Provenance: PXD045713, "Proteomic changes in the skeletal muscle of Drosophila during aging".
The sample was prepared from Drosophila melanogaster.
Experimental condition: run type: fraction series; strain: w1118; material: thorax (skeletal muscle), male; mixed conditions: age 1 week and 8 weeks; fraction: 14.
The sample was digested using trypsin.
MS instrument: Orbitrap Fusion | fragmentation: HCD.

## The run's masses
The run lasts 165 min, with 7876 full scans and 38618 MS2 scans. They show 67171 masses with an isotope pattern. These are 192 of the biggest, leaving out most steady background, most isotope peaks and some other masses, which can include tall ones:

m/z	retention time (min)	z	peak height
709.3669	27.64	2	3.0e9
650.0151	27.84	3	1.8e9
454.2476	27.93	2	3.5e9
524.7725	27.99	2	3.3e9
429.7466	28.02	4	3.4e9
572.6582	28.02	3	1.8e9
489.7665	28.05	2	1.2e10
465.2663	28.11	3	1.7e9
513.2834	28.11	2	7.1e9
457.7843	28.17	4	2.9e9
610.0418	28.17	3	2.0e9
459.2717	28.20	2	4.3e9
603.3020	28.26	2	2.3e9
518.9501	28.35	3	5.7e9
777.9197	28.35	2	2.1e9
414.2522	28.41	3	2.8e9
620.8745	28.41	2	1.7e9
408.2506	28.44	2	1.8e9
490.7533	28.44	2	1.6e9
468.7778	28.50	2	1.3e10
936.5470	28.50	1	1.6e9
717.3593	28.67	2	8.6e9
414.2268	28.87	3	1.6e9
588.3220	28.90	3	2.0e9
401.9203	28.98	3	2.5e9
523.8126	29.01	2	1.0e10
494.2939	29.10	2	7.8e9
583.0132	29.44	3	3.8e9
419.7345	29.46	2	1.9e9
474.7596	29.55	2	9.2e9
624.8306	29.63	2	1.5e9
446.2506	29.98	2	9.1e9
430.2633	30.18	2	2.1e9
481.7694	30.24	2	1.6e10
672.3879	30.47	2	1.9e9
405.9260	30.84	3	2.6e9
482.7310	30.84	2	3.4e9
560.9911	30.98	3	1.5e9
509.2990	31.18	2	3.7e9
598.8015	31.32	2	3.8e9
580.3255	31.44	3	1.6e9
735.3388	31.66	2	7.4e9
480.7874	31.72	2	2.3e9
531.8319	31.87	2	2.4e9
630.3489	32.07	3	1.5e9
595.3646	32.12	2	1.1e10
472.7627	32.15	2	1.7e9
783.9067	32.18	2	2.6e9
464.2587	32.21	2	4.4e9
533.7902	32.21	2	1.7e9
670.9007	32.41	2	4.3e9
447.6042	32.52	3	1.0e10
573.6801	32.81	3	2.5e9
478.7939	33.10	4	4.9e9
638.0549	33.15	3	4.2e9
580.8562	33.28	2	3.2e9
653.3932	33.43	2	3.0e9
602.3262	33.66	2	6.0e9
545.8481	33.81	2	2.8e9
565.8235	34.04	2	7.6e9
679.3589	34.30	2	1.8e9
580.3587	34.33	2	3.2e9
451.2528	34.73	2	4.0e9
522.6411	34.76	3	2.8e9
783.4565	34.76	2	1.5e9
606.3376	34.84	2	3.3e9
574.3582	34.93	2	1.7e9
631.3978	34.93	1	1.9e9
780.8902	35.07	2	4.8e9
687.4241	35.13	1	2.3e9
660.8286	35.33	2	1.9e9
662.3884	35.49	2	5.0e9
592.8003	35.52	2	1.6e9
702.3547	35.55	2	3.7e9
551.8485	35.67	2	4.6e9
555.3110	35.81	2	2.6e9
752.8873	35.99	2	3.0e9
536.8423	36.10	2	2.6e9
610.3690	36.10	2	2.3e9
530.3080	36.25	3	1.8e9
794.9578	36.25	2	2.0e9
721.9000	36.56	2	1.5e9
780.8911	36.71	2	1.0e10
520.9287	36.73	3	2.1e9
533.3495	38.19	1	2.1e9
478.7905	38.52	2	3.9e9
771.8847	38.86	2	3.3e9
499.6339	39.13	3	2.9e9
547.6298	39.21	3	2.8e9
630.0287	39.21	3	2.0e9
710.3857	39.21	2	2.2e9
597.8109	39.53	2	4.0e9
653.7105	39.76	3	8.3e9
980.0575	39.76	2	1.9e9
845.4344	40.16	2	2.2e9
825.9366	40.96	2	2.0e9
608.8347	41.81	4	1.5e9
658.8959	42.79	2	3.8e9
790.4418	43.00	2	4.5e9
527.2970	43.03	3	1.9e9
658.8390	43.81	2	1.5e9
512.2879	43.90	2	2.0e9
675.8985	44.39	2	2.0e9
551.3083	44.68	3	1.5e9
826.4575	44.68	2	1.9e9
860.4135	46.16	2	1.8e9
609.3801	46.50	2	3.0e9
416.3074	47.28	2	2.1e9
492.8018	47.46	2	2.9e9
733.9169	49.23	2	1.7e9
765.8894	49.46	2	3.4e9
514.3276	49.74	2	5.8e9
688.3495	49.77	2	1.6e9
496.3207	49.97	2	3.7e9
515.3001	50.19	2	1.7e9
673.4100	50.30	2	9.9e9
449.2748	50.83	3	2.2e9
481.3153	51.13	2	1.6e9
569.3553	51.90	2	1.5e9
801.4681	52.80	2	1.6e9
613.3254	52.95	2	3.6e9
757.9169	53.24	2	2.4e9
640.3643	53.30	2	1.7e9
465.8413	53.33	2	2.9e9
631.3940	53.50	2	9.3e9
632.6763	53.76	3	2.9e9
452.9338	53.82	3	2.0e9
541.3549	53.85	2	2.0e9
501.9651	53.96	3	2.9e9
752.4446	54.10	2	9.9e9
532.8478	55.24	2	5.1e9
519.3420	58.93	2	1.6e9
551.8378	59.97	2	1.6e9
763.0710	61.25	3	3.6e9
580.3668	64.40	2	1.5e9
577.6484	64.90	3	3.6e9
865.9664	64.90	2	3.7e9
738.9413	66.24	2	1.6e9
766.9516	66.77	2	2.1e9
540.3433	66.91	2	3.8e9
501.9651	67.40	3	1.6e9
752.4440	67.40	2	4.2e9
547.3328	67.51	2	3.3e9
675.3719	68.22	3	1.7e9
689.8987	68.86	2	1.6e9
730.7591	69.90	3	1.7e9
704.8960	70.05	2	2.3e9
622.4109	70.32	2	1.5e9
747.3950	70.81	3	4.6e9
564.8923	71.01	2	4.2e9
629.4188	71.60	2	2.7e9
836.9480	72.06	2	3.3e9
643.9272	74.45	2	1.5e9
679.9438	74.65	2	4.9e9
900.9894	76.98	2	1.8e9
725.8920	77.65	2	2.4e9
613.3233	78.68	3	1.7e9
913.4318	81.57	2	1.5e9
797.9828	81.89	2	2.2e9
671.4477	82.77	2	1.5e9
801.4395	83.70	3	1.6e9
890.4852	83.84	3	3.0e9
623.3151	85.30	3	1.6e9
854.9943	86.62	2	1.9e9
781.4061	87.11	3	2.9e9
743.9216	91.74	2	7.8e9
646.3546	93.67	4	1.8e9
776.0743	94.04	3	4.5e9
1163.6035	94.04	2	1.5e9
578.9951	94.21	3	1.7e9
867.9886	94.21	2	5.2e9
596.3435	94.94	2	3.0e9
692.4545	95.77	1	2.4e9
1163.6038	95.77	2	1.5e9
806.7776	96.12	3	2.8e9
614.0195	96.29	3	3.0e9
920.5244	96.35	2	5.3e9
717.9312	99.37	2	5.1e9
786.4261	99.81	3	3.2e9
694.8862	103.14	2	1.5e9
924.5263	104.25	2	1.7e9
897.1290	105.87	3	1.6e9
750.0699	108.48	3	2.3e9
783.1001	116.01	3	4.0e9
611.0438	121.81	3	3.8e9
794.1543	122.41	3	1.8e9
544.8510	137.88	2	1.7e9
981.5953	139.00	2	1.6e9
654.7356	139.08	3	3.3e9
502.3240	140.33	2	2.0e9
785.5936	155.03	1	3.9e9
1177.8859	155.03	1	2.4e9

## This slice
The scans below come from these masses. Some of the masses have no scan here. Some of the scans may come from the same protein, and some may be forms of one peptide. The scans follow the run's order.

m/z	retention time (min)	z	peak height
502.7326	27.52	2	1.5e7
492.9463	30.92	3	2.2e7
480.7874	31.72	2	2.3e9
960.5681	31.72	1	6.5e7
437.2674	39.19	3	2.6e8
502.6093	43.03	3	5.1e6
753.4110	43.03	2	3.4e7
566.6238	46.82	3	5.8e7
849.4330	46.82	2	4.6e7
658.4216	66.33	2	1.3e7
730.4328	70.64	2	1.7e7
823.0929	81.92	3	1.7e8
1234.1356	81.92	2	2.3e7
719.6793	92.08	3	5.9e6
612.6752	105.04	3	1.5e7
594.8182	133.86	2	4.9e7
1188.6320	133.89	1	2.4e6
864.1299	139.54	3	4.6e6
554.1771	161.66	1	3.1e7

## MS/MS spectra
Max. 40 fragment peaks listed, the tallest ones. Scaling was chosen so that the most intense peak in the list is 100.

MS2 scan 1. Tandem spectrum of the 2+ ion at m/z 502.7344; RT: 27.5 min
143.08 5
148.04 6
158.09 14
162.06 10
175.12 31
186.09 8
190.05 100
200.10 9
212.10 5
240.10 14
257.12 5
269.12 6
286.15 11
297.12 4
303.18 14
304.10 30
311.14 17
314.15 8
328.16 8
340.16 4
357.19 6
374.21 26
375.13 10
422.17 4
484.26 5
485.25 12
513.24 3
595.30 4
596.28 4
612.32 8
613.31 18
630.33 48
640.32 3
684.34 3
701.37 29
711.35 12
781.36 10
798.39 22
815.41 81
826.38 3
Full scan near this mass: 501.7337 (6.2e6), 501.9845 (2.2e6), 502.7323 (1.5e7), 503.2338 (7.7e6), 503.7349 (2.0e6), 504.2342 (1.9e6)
Best hit: (+42.01)-M(+15.99)NAQQAQR (99%)
Source protein: V-type proton ATPase subunit B (Vha55, P31409)
Peaks accounted for: 158.09 = y(1)-NH3, 162.06 = a(1), 175.12 = y(1), 186.09 = int. NA, 190.05 = b(1), 200.10 = int. AQ, 240.10 = b(2)-CH4SO, 257.12 = int. QQ, 286.15 = y(2)-NH3, 303.18 = y(2), 304.10 = b(2), 311.14 = b(3)-CH4SO, 314.15 = int. NAQ, 328.16 = int. AQQ, 357.19 = y(3)-NH3, 374.21 = y(3), 375.13 = b(3), 484.26 = y(4)-H2O, 485.25 = y(4)-NH3, 613.31 = y(5)-NH3, 630.33 = y(5), 684.34 = y(6)-NH3, 701.37 = y(6), 798.39 = y(7)-NH3, 815.41 = y(7)

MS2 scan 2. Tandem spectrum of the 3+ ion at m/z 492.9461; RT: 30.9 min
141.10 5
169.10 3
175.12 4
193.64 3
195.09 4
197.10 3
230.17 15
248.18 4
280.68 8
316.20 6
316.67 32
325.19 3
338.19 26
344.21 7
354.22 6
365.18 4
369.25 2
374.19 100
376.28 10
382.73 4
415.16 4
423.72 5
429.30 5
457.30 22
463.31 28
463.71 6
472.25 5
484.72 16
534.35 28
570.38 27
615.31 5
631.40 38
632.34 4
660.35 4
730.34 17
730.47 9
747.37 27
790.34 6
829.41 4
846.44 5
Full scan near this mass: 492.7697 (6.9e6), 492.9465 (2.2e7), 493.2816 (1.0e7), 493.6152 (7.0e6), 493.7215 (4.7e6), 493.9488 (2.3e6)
Best hit: (+229.16)-RMDDVPASK(+229.16) (99%)
Source protein: CLIP-associating protein (chb, Q9NBD7)
Peaks accounted for: 141.10 = int. PA-CO, 169.10 = int. PA, 193.64 = b(1) 2+, 230.17 = cleaved tag, 316.20 = y(4) 2+, 316.67 = b(3) 2+, 365.18 = b(4)-H2O 2+, 374.19 = b(4) 2+, 376.28 = y(1), 423.72 = b(5) 2+, 463.31 = y(2), 472.25 = b(6) 2+, 534.35 = y(3), 615.31 = b(3)-NH3, 631.40 = y(4), 632.34 = b(3), 730.34 = b(4)-NH3, 730.47 = y(5), 747.37 = b(4), 829.41 = b(5)-NH3, 846.44 = b(5)

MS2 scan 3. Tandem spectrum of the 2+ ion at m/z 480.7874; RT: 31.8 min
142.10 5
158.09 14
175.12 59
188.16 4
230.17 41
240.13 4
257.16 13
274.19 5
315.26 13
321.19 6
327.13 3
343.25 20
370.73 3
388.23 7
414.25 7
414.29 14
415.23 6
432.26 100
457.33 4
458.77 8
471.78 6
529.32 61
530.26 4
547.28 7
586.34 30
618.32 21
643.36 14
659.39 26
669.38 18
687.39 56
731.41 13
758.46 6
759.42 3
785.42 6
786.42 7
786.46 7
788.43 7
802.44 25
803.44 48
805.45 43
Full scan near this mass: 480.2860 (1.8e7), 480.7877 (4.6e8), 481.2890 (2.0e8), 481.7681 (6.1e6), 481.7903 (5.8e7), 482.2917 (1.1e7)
Best hit: (+229.16)-LADGTVR (99%)
Source protein: V-type proton ATPase subunit B (Vha55, P31409)
Peaks accounted for: 158.09 = y(1)-NH3, 175.12 = y(1), 230.17 = cleaved tag, 257.16 = y(2)-NH3, 274.19 = y(2), 315.26 = a(1), 343.25 = b(1), 414.25 = y(4)-H2O, 414.29 = b(2), 415.23 = y(4)-NH3, 432.26 = y(4), 471.78 = precursor-H2O 2+, 529.32 = b(3), 530.26 = y(5)-NH3, 547.28 = y(5), 586.34 = b(4), 618.32 = y(6), 659.39 = a(5), 669.38 = b(5)-H2O, 687.39 = b(5), 758.46 = a(6), 786.46 = b(6)

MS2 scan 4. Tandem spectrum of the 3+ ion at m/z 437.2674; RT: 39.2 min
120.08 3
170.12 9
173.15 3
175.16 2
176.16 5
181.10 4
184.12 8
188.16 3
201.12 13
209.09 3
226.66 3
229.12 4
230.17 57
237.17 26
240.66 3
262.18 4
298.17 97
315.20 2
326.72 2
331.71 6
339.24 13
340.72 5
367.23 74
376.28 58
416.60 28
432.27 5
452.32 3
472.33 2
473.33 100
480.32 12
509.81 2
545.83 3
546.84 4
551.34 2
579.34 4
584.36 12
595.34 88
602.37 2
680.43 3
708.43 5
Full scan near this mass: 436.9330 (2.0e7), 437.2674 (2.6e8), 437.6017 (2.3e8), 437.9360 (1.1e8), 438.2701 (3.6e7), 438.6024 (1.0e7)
Best hit: (+229.16)-HIDIEPK(+229.16) (99%)
Source protein: Glucosamine-6-phosphate deaminase (Gnpda, Q9VMP9)
Peaks accounted for: 184.12 = b(1) 2+, 201.12 = int. ID-CO, 229.12 = int. ID, 230.17 = cleaved tag, 237.17 = y(2) 2+, 240.66 = b(2) 2+, 298.17 = b(3) 2+, 339.24 = a(1), 367.23 = b(1), 376.28 = y(1), 452.32 = a(2), 473.33 = y(2), 480.32 = b(2), 584.36 = y(3)-H2O, 595.34 = b(3), 602.37 = y(3), 680.43 = a(4), 708.43 = b(4)

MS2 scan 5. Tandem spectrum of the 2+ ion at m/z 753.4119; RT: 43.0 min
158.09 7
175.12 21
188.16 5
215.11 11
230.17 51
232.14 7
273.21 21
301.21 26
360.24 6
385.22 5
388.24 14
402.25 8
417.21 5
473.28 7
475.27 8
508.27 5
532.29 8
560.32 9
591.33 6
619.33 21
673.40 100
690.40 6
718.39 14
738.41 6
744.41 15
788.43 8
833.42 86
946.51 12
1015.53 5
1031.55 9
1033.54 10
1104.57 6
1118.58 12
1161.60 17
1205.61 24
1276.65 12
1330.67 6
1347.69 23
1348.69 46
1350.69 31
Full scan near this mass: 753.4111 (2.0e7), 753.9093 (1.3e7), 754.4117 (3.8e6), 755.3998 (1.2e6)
Best hit: (+229.16)-ASSGSVDLSAGIGR (99%)
Source protein: RH43586p (CG32544, Q4V5C5)
Peaks accounted for: 158.09 = y(1)-NH3, 175.12 = y(1), 215.11 = y(2)-NH3, 230.17 = cleaved tag, 232.14 = y(2), 273.21 = a(1), 301.21 = b(1), 360.24 = a(2), 385.22 = y(4)-NH3, 388.24 = b(2), 402.25 = y(4), 473.28 = y(5), 475.27 = b(3), 532.29 = b(4), 560.32 = y(6), 591.33 = a(5), 619.33 = b(5), 673.40 = y(7), 690.40 = a(6), 718.39 = b(6), 744.41 = precursor-H2O 2+, 788.43 = y(8), 833.42 = b(7), 946.51 = b(8), 1015.53 = b(9)-H2O, 1031.55 = y(11), 1033.54 = b(9), 1104.57 = b(10), 1118.58 = y(12), 1161.60 = b(11), 1205.61 = y(13)

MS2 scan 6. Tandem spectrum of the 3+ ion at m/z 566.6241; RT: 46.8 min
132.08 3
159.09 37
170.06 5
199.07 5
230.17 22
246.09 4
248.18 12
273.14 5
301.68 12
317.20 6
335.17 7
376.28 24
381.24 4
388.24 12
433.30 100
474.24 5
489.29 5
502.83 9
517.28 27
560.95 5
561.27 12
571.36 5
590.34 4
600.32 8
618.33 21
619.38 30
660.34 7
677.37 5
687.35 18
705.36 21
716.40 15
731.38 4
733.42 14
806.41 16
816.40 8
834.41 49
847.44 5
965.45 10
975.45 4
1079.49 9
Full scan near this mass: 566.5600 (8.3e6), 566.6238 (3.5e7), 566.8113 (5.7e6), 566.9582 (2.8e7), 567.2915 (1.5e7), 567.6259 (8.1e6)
Best hit: (+229.16)-SAETSEMNWGK(+229.16) (99%)
Source protein: Contactin (Cont, Q9VN14)
Peaks accounted for: 159.09 = Imm-W, 230.17 = cleaved tag, 246.09 = int. MN, 301.68 = y(3)-NH3 2+, 317.20 = b(1), 376.28 = y(1), 388.24 = b(2), 433.30 = y(2), 489.29 = a(3), 517.28 = b(3), 560.95 = precursor-NH3 3+, 590.34 = a(4), 600.32 = b(4)-H2O, 618.33 = b(4), 619.38 = y(3), 677.37 = a(5), 687.35 = b(5)-H2O, 705.36 = b(5), 716.40 = y(4)-NH3, 733.42 = y(4), 806.41 = a(6), 816.40 = b(6)-H2O, 834.41 = b(6), 847.44 = y(5)-NH3, 965.45 = b(7), 1079.49 = b(8)

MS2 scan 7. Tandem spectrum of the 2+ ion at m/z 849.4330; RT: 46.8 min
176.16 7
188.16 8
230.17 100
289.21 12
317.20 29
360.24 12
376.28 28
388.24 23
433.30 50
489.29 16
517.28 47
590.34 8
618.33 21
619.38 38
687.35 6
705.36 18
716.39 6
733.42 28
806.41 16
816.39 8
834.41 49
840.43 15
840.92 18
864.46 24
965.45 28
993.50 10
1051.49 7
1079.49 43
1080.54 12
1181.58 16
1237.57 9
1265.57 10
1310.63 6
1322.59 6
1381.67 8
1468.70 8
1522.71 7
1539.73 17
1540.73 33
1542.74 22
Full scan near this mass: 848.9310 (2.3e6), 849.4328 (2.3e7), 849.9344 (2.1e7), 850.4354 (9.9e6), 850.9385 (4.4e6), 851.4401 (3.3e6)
The same neutral mass as scan 6, at another charge and at about the same time. Shared peaks include scan 6's b(5), b(6), b(7), b(8), y(1), y(2), y(3) and y(4).
Best hit: (+229.16)-SAETSEMNWGK(+229.16) (99%)
Source protein: Contactin (Cont, Q9VN14)
Peaks accounted for: 230.17 = cleaved tag, 289.21 = a(1), 317.20 = b(1), 360.24 = a(2), 376.28 = y(1), 388.24 = b(2), 433.30 = y(2), 489.29 = a(3), 517.28 = b(3), 590.34 = a(4), 618.33 = b(4), 619.38 = y(3), 687.35 = b(5)-H2O, 705.36 = b(5), 716.39 = y(4)-NH3, 733.42 = y(4), 806.41 = a(6), 816.39 = b(6)-H2O, 834.41 = b(6), 840.43 = precursor-H2O 2+, 840.92 = precursor-NH3 2+, 864.46 = y(5), 965.45 = b(7), 993.50 = y(6), 1051.49 = a(8), 1079.49 = b(8), 1080.54 = y(7), 1181.58 = y(8), 1237.57 = a(9), 1265.57 = b(9), 1310.63 = y(9), 1322.59 = b(10), 1381.67 = y(10)

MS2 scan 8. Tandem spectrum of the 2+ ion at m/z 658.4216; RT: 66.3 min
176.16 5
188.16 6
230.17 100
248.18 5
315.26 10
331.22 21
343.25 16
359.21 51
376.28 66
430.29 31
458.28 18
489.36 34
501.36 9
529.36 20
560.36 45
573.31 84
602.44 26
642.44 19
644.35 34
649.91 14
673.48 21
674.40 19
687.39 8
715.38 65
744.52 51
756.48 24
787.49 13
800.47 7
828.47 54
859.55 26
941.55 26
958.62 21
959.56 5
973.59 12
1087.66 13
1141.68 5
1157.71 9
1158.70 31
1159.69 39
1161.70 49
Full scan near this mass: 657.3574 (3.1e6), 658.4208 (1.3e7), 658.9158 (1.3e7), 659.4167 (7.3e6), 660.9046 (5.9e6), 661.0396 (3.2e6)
Best hit: (+229.16)-LSVLNPSK(+229.16) (99%)
Source protein: CLIP-associating protein (chb, Q9NBD7)
Peaks accounted for: 230.17 = cleaved tag, 315.26 = a(1), 343.25 = b(1), 376.28 = y(1), 430.29 = b(2), 501.36 = a(3), 529.36 = b(3), 560.36 = y(3), 642.44 = b(4), 649.91 = precursor-NH3 2+, 674.40 = y(4), 756.48 = b(5), 787.49 = y(5), 973.59 = y(7)
Probably co-isolated: (+229.16)-EVDAALLK(+229.16), charge 2, m/z 658.91; its peaks: 458.28 = b(2), 489.36 = y(2), 573.31 = b(3), 602.44 = y(3), 644.35 = b(4), 673.48 = y(4), 715.38 = b(5), 744.52 = y(5), 828.47 = b(6), 859.55 = y(6), 941.55 = b(7), 958.62 = y(7)

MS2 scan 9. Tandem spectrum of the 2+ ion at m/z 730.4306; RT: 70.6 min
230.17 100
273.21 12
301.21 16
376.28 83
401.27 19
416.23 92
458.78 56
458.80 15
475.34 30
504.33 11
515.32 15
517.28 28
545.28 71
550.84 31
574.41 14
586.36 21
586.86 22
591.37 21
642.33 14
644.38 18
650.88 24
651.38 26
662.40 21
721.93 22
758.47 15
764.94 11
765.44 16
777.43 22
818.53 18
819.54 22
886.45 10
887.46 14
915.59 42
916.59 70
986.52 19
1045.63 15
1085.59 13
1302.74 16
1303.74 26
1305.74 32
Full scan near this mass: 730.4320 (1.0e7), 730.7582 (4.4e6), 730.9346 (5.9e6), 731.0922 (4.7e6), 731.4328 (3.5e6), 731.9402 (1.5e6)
Best hit: (+229.16)-ADEPPFVVK(+229.16) (99%)
Source protein: DNA topoisomerase 1 (Top1, P30189)
Peaks accounted for: 230.17 = cleaved tag, 273.21 = a(1), 301.21 = b(1), 376.28 = y(1), 416.23 = b(2), 475.34 = y(2), 517.28 = a(3), 545.28 = b(3), 574.41 = y(3), 642.33 = b(4), 818.53 = y(5), 886.45 = b(6), 915.59 = y(6)

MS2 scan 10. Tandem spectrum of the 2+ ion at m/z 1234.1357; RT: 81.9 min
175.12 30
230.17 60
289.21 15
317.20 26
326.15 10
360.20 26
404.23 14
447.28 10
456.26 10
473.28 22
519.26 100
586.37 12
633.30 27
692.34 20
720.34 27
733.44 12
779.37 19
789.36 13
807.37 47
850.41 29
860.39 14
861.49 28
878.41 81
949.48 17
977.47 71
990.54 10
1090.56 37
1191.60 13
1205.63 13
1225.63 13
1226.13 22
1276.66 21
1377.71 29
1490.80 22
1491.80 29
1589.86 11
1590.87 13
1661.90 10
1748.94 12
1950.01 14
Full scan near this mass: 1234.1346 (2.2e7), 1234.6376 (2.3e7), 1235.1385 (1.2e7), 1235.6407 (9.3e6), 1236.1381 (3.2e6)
Best hit: (+229.16)-SSDNSSAVLTANTEQFIIGQR (99%)
Source protein: RE02410p (CLIP-190-RC, E6PBX3)
Peaks accounted for: 175.12 = y(1), 230.17 = cleaved tag, 289.21 = a(1), 317.20 = b(1), 360.20 = y(3), 404.23 = b(2), 456.26 = y(4)-NH3, 473.28 = y(4), 519.26 = b(3), 586.37 = y(5), 633.30 = b(4), 692.34 = a(5), 720.34 = b(5), 733.44 = y(6), 779.37 = a(6), 789.36 = b(6)-H2O, 807.37 = b(6), 850.41 = a(7), 860.39 = b(7)-H2O, 861.49 = y(7), 878.41 = b(7), 949.48 = a(8), 977.47 = b(8), 990.54 = y(8), 1090.56 = b(9), 1191.60 = b(10), 1205.63 = y(10), 1225.63 = precursor-NH3 2+, 1226.13 = precursor-NH3 2+ M+1, 1276.66 = y(11), 1377.71 = y(12), 1490.80 = y(13), 1491.80 = y(13) M+1, 1589.86 = y(14), 1590.87 = y(14) M+1

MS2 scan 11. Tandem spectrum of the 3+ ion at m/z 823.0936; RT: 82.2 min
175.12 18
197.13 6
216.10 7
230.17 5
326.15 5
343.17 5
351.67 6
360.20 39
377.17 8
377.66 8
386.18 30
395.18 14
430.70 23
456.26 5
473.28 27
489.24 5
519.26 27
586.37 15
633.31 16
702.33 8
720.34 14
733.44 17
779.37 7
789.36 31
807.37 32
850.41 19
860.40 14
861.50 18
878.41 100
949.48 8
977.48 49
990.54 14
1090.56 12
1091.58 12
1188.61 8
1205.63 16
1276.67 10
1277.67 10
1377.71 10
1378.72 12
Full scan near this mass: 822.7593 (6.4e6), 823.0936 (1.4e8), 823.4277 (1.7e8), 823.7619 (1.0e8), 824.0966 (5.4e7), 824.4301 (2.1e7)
Same neutral mass as scan 10, at another charge and at about the same time. Recurring here: scan 10's y(4), y(5), y(6), y(7), y(8), y(10), y(11) and y(12).
Best hit: (+229.16)-SSDNSSAVLTANTEQFIIGQR (99%)
Source protein: RE02410p (CLIP-190-RC, E6PBX3)
Peaks accounted for: 175.12 = y(1), 216.10 = int. NT, 230.17 = cleaved tag, 343.17 = y(3)-NH3, 360.20 = y(3), 456.26 = y(4)-NH3, 473.28 = y(4), 519.26 = b(3), 586.37 = y(5), 633.31 = b(4), 702.33 = b(5)-H2O, 720.34 = b(5), 733.44 = y(6), 779.37 = a(6), 789.36 = b(6)-H2O, 807.37 = b(6), 850.41 = a(7), 860.40 = b(7)-H2O, 861.50 = y(7), 878.41 = b(7), 949.48 = a(8), 977.48 = b(8), 990.54 = y(8), 1090.56 = b(9), 1091.58 = y(9), 1188.61 = y(10)-NH3, 1205.63 = y(10), 1276.67 = y(11), 1277.67 = y(11) M+1, 1377.71 = y(12), 1378.72 = y(12) M+1

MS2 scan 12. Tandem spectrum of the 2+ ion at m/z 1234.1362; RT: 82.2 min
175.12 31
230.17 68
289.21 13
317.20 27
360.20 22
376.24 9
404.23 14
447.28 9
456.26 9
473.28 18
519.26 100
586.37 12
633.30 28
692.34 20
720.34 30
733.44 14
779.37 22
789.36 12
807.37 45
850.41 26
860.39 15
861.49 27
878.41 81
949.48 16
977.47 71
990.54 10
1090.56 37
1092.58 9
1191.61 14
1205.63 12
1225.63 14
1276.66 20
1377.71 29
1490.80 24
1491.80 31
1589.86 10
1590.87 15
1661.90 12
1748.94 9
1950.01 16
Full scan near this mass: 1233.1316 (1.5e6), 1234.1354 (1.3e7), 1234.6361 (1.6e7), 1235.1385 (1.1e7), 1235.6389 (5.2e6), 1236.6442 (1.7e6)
Same precursor as scan 10 and at about the same time. Recurring here: scan 10's y(6), y(7), y(8), y(10), y(11), y(12), y(13) and y(14).
Best hit: (+229.16)-SSDNSSAVLTANTEQFIIGQR (99%)
Source protein: RE02410p (CLIP-190-RC, E6PBX3)
Peaks accounted for: 175.12 = y(1), 230.17 = cleaved tag, 289.21 = a(1), 317.20 = b(1), 360.20 = y(3), 376.24 = a(2), 404.23 = b(2), 456.26 = y(4)-NH3, 473.28 = y(4), 519.26 = b(3), 586.37 = y(5), 633.30 = b(4), 692.34 = a(5), 720.34 = b(5), 733.44 = y(6), 779.37 = a(6), 789.36 = b(6)-H2O, 807.37 = b(6), 850.41 = a(7), 860.39 = b(7)-H2O, 861.49 = y(7), 878.41 = b(7), 949.48 = a(8), 977.47 = b(8), 990.54 = y(8), 1090.56 = b(9), 1191.61 = b(10), 1205.63 = y(10), 1225.63 = precursor-NH3 2+, 1276.66 = y(11), 1377.71 = y(12), 1490.80 = y(13), 1491.80 = y(13) M+1, 1589.86 = y(14), 1590.87 = y(14) M+1

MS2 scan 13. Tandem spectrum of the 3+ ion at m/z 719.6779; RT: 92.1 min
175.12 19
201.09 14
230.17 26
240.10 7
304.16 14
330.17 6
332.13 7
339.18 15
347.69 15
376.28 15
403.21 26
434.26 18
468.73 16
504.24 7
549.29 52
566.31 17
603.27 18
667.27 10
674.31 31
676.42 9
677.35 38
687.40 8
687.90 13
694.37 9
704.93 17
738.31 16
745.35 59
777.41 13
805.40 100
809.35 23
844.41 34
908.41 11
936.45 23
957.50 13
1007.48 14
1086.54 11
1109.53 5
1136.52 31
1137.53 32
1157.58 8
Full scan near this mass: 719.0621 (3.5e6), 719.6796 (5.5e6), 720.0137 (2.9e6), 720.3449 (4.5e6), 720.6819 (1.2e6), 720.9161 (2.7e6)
Best hit: (+229.16)-GFDQQMAELVAASM(+15.99)EER (99%)
Source protein: Thioredoxin reductase 1, mitochondrial (Trxr1, P91938)
Peaks accounted for: 175.12 = y(1), 201.09 = int. AE, 230.17 = cleaved tag, 304.16 = y(2), 332.13 = int. MAE, 434.26 = b(2), 549.29 = b(3), 603.27 = y(5)-CH4SO, 667.27 = y(5), 674.31 = y(6)-CH4SO, 677.35 = b(4), 738.31 = y(6), 745.35 = y(7)-CH4SO, 777.41 = a(5), 805.40 = b(5), 809.35 = y(7), 844.41 = y(8)-CH4SO, 908.41 = y(8), 936.45 = b(6), 957.50 = y(9)-CH4SO, 1007.48 = b(7), 1086.54 = y(10)-CH4SO, 1136.52 = b(8), 1137.53 = b(8) M+1, 1157.58 = y(11)-CH4SO

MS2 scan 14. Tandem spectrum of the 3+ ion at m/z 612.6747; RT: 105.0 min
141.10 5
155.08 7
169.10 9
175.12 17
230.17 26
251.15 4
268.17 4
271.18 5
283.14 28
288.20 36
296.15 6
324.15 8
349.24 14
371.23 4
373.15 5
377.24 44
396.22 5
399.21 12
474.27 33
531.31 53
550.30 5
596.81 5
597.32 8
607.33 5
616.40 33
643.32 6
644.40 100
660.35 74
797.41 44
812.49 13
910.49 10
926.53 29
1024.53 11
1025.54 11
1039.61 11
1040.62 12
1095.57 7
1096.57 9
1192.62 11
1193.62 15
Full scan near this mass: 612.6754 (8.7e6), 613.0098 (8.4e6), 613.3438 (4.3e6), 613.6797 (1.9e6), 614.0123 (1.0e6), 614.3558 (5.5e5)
Best hit: (+229.16)-FPGLPANLHWGELR (99%)
Source protein: N-acetylgalactosaminyltransferase 7 (Pgant7, Q8MV48)
Peaks accounted for: 141.10 = int. PA-CO, 155.08 = int. PG, 169.10 = int. PA, 175.12 = y(1), 230.17 = cleaved tag, 251.15 = int. LH, 268.17 = int. PGL, 271.18 = y(2)-NH3, 283.14 = int. PAN, 288.20 = y(2), 296.15 = int. HW-CO, 324.15 = int. HW, 349.24 = a(1), 373.15 = int. WGE, 377.24 = b(1), 396.22 = int. LPAN, 399.21 = y(6) 2+, 474.27 = y(4), 531.31 = b(3), 550.30 = int. PGLPAN, 596.81 = y(10) 2+, 616.40 = a(4), 643.32 = y(5)-NH3, 644.40 = b(4), 660.35 = y(5), 797.41 = y(6), 812.49 = b(6), 910.49 = y(7), 926.53 = b(7), 1024.53 = y(8), 1025.54 = y(8) M+1, 1039.61 = b(8), 1040.62 = b(8) M+1, 1095.57 = y(9), 1096.57 = y(9) M+1, 1192.62 = y(10), 1193.62 = y(10) M+1

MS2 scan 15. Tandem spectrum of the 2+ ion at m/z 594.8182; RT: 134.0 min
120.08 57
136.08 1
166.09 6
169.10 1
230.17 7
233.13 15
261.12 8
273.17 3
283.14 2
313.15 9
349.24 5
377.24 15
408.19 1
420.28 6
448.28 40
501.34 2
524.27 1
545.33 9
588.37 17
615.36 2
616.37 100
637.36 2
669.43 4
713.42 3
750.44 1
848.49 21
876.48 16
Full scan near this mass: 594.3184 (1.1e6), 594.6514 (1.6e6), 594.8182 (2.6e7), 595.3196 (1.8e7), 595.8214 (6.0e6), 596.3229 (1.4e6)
Best hit: (+229.16)-FAPAPYFF (99%)
Source protein: RE26528p (BcDNA:RE26528, Q8SWS3)
Peaks accounted for: 120.08 = Imm-F, 136.08 = Imm-Y, 166.09 = y(1), 169.10 = int. AP, 230.17 = cleaved tag, 233.13 = int. PY-CO, 261.12 = int. PY, 313.15 = y(2), 349.24 = a(1), 377.24 = b(1), 408.19 = int. PYF, 420.28 = a(2), 448.28 = b(2), 545.33 = b(3), 588.37 = a(4), 616.37 = b(4), 713.42 = b(5), 848.49 = a(6), 876.48 = b(6)

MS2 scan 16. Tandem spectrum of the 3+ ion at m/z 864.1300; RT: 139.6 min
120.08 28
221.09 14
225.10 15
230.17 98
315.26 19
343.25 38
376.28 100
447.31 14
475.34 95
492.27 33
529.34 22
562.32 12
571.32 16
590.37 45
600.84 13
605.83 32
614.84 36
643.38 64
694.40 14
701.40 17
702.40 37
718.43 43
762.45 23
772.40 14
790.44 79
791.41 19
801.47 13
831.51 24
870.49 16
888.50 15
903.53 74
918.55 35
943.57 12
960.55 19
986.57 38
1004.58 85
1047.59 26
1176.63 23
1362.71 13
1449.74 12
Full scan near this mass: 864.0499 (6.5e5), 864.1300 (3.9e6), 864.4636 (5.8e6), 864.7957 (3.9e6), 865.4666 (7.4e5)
Best hit: (+229.16)-IWNFLTHSWEESLQDVK(+229.16) (99%)
Source protein: inositol-polyphosphate 5-phosphatase (5PtaseI, B7Z0Q2)
Peaks accounted for: 120.08 = Imm-F, 225.10 = int. HS, 230.17 = cleaved tag, 315.26 = a(1), 343.25 = b(1), 376.28 = y(1), 475.34 = y(2), 529.34 = b(2), 562.32 = b(7)-H2O 2+, 571.32 = b(7) 2+, 590.37 = y(3), 605.83 = b(8)-H2O 2+, 614.84 = b(8) 2+, 643.38 = b(3), 701.40 = y(4)-NH3, 718.43 = y(4), 762.45 = a(4), 772.40 = b(10) 2+, 790.44 = b(4), 831.51 = y(5), 903.53 = b(5), 918.55 = y(6), 986.57 = b(6)-H2O, 1004.58 = b(6), 1047.59 = y(7), 1176.63 = y(8), 1362.71 = y(9), 1449.74 = y(10)

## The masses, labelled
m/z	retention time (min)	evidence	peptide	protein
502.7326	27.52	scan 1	(+42.01)-M(+15.99)NAQQAQR	Vha55
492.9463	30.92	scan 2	(+229.16)-RMDDVPASK(+229.16)	chb
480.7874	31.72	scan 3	(+229.16)-LADGTVR	Vha55
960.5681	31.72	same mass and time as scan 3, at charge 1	(+229.16)-LADGTVR	Vha55
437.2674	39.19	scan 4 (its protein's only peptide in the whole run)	(+229.16)-HIDIEPK(+229.16)	Gnpda (rests on one peptide)
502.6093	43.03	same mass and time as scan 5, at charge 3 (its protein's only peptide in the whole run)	(+229.16)-ASSGSVDLSAGIGR	RH43586p (Q4V5C5) (rests on one peptide)
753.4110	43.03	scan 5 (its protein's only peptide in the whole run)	(+229.16)-ASSGSVDLSAGIGR	RH43586p (Q4V5C5) (rests on one peptide)
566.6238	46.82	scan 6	(+229.16)-SAETSEMNWGK(+229.16)	Cont
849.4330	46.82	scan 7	(+229.16)-SAETSEMNWGK(+229.16)	Cont
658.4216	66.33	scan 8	(+229.16)-LSVLNPSK(+229.16)	chb
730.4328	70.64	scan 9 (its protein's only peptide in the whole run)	(+229.16)-ADEPPFVVK(+229.16)	Top1 (rests on one peptide)
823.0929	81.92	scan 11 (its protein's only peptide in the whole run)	(+229.16)-SSDNSSAVLTANTEQFIIGQR	CLIP-190-RC (rests on one peptide)
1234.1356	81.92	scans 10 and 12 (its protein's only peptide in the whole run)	(+229.16)-SSDNSSAVLTANTEQFIIGQR	CLIP-190-RC (rests on one peptide)
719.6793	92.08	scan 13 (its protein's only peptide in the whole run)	(+229.16)-GFDQQMAELVAASM(+15.99)EER	Trxr1 (rests on one peptide)
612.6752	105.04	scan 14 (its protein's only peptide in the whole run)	(+229.16)-FPGLPANLHWGELR	Pgant7 (rests on one peptide)
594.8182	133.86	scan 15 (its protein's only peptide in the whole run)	(+229.16)-FAPAPYFF	RE26528p (Q8SWS3) (rests on one peptide)
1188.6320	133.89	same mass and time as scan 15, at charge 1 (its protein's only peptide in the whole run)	(+229.16)-FAPAPYFF	RE26528p (Q8SWS3) (rests on one peptide)
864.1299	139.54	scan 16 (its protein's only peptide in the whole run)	(+229.16)-IWNFLTHSWEESLQDVK(+229.16)	5PtaseI (rests on one peptide)
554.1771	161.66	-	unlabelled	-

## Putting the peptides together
- Scans 1 and 3: 2 peptides of V-type proton ATPase subunit B (Vha55, P31409). These scans cover residues 1-8 and 55-61 of its 490 residues.
- Scans 2 and 8: 2 peptides of CLIP-associating protein (chb, Q9NBD7). These scans cover residues 209-217 and 1453-1460 of its 1491 residues.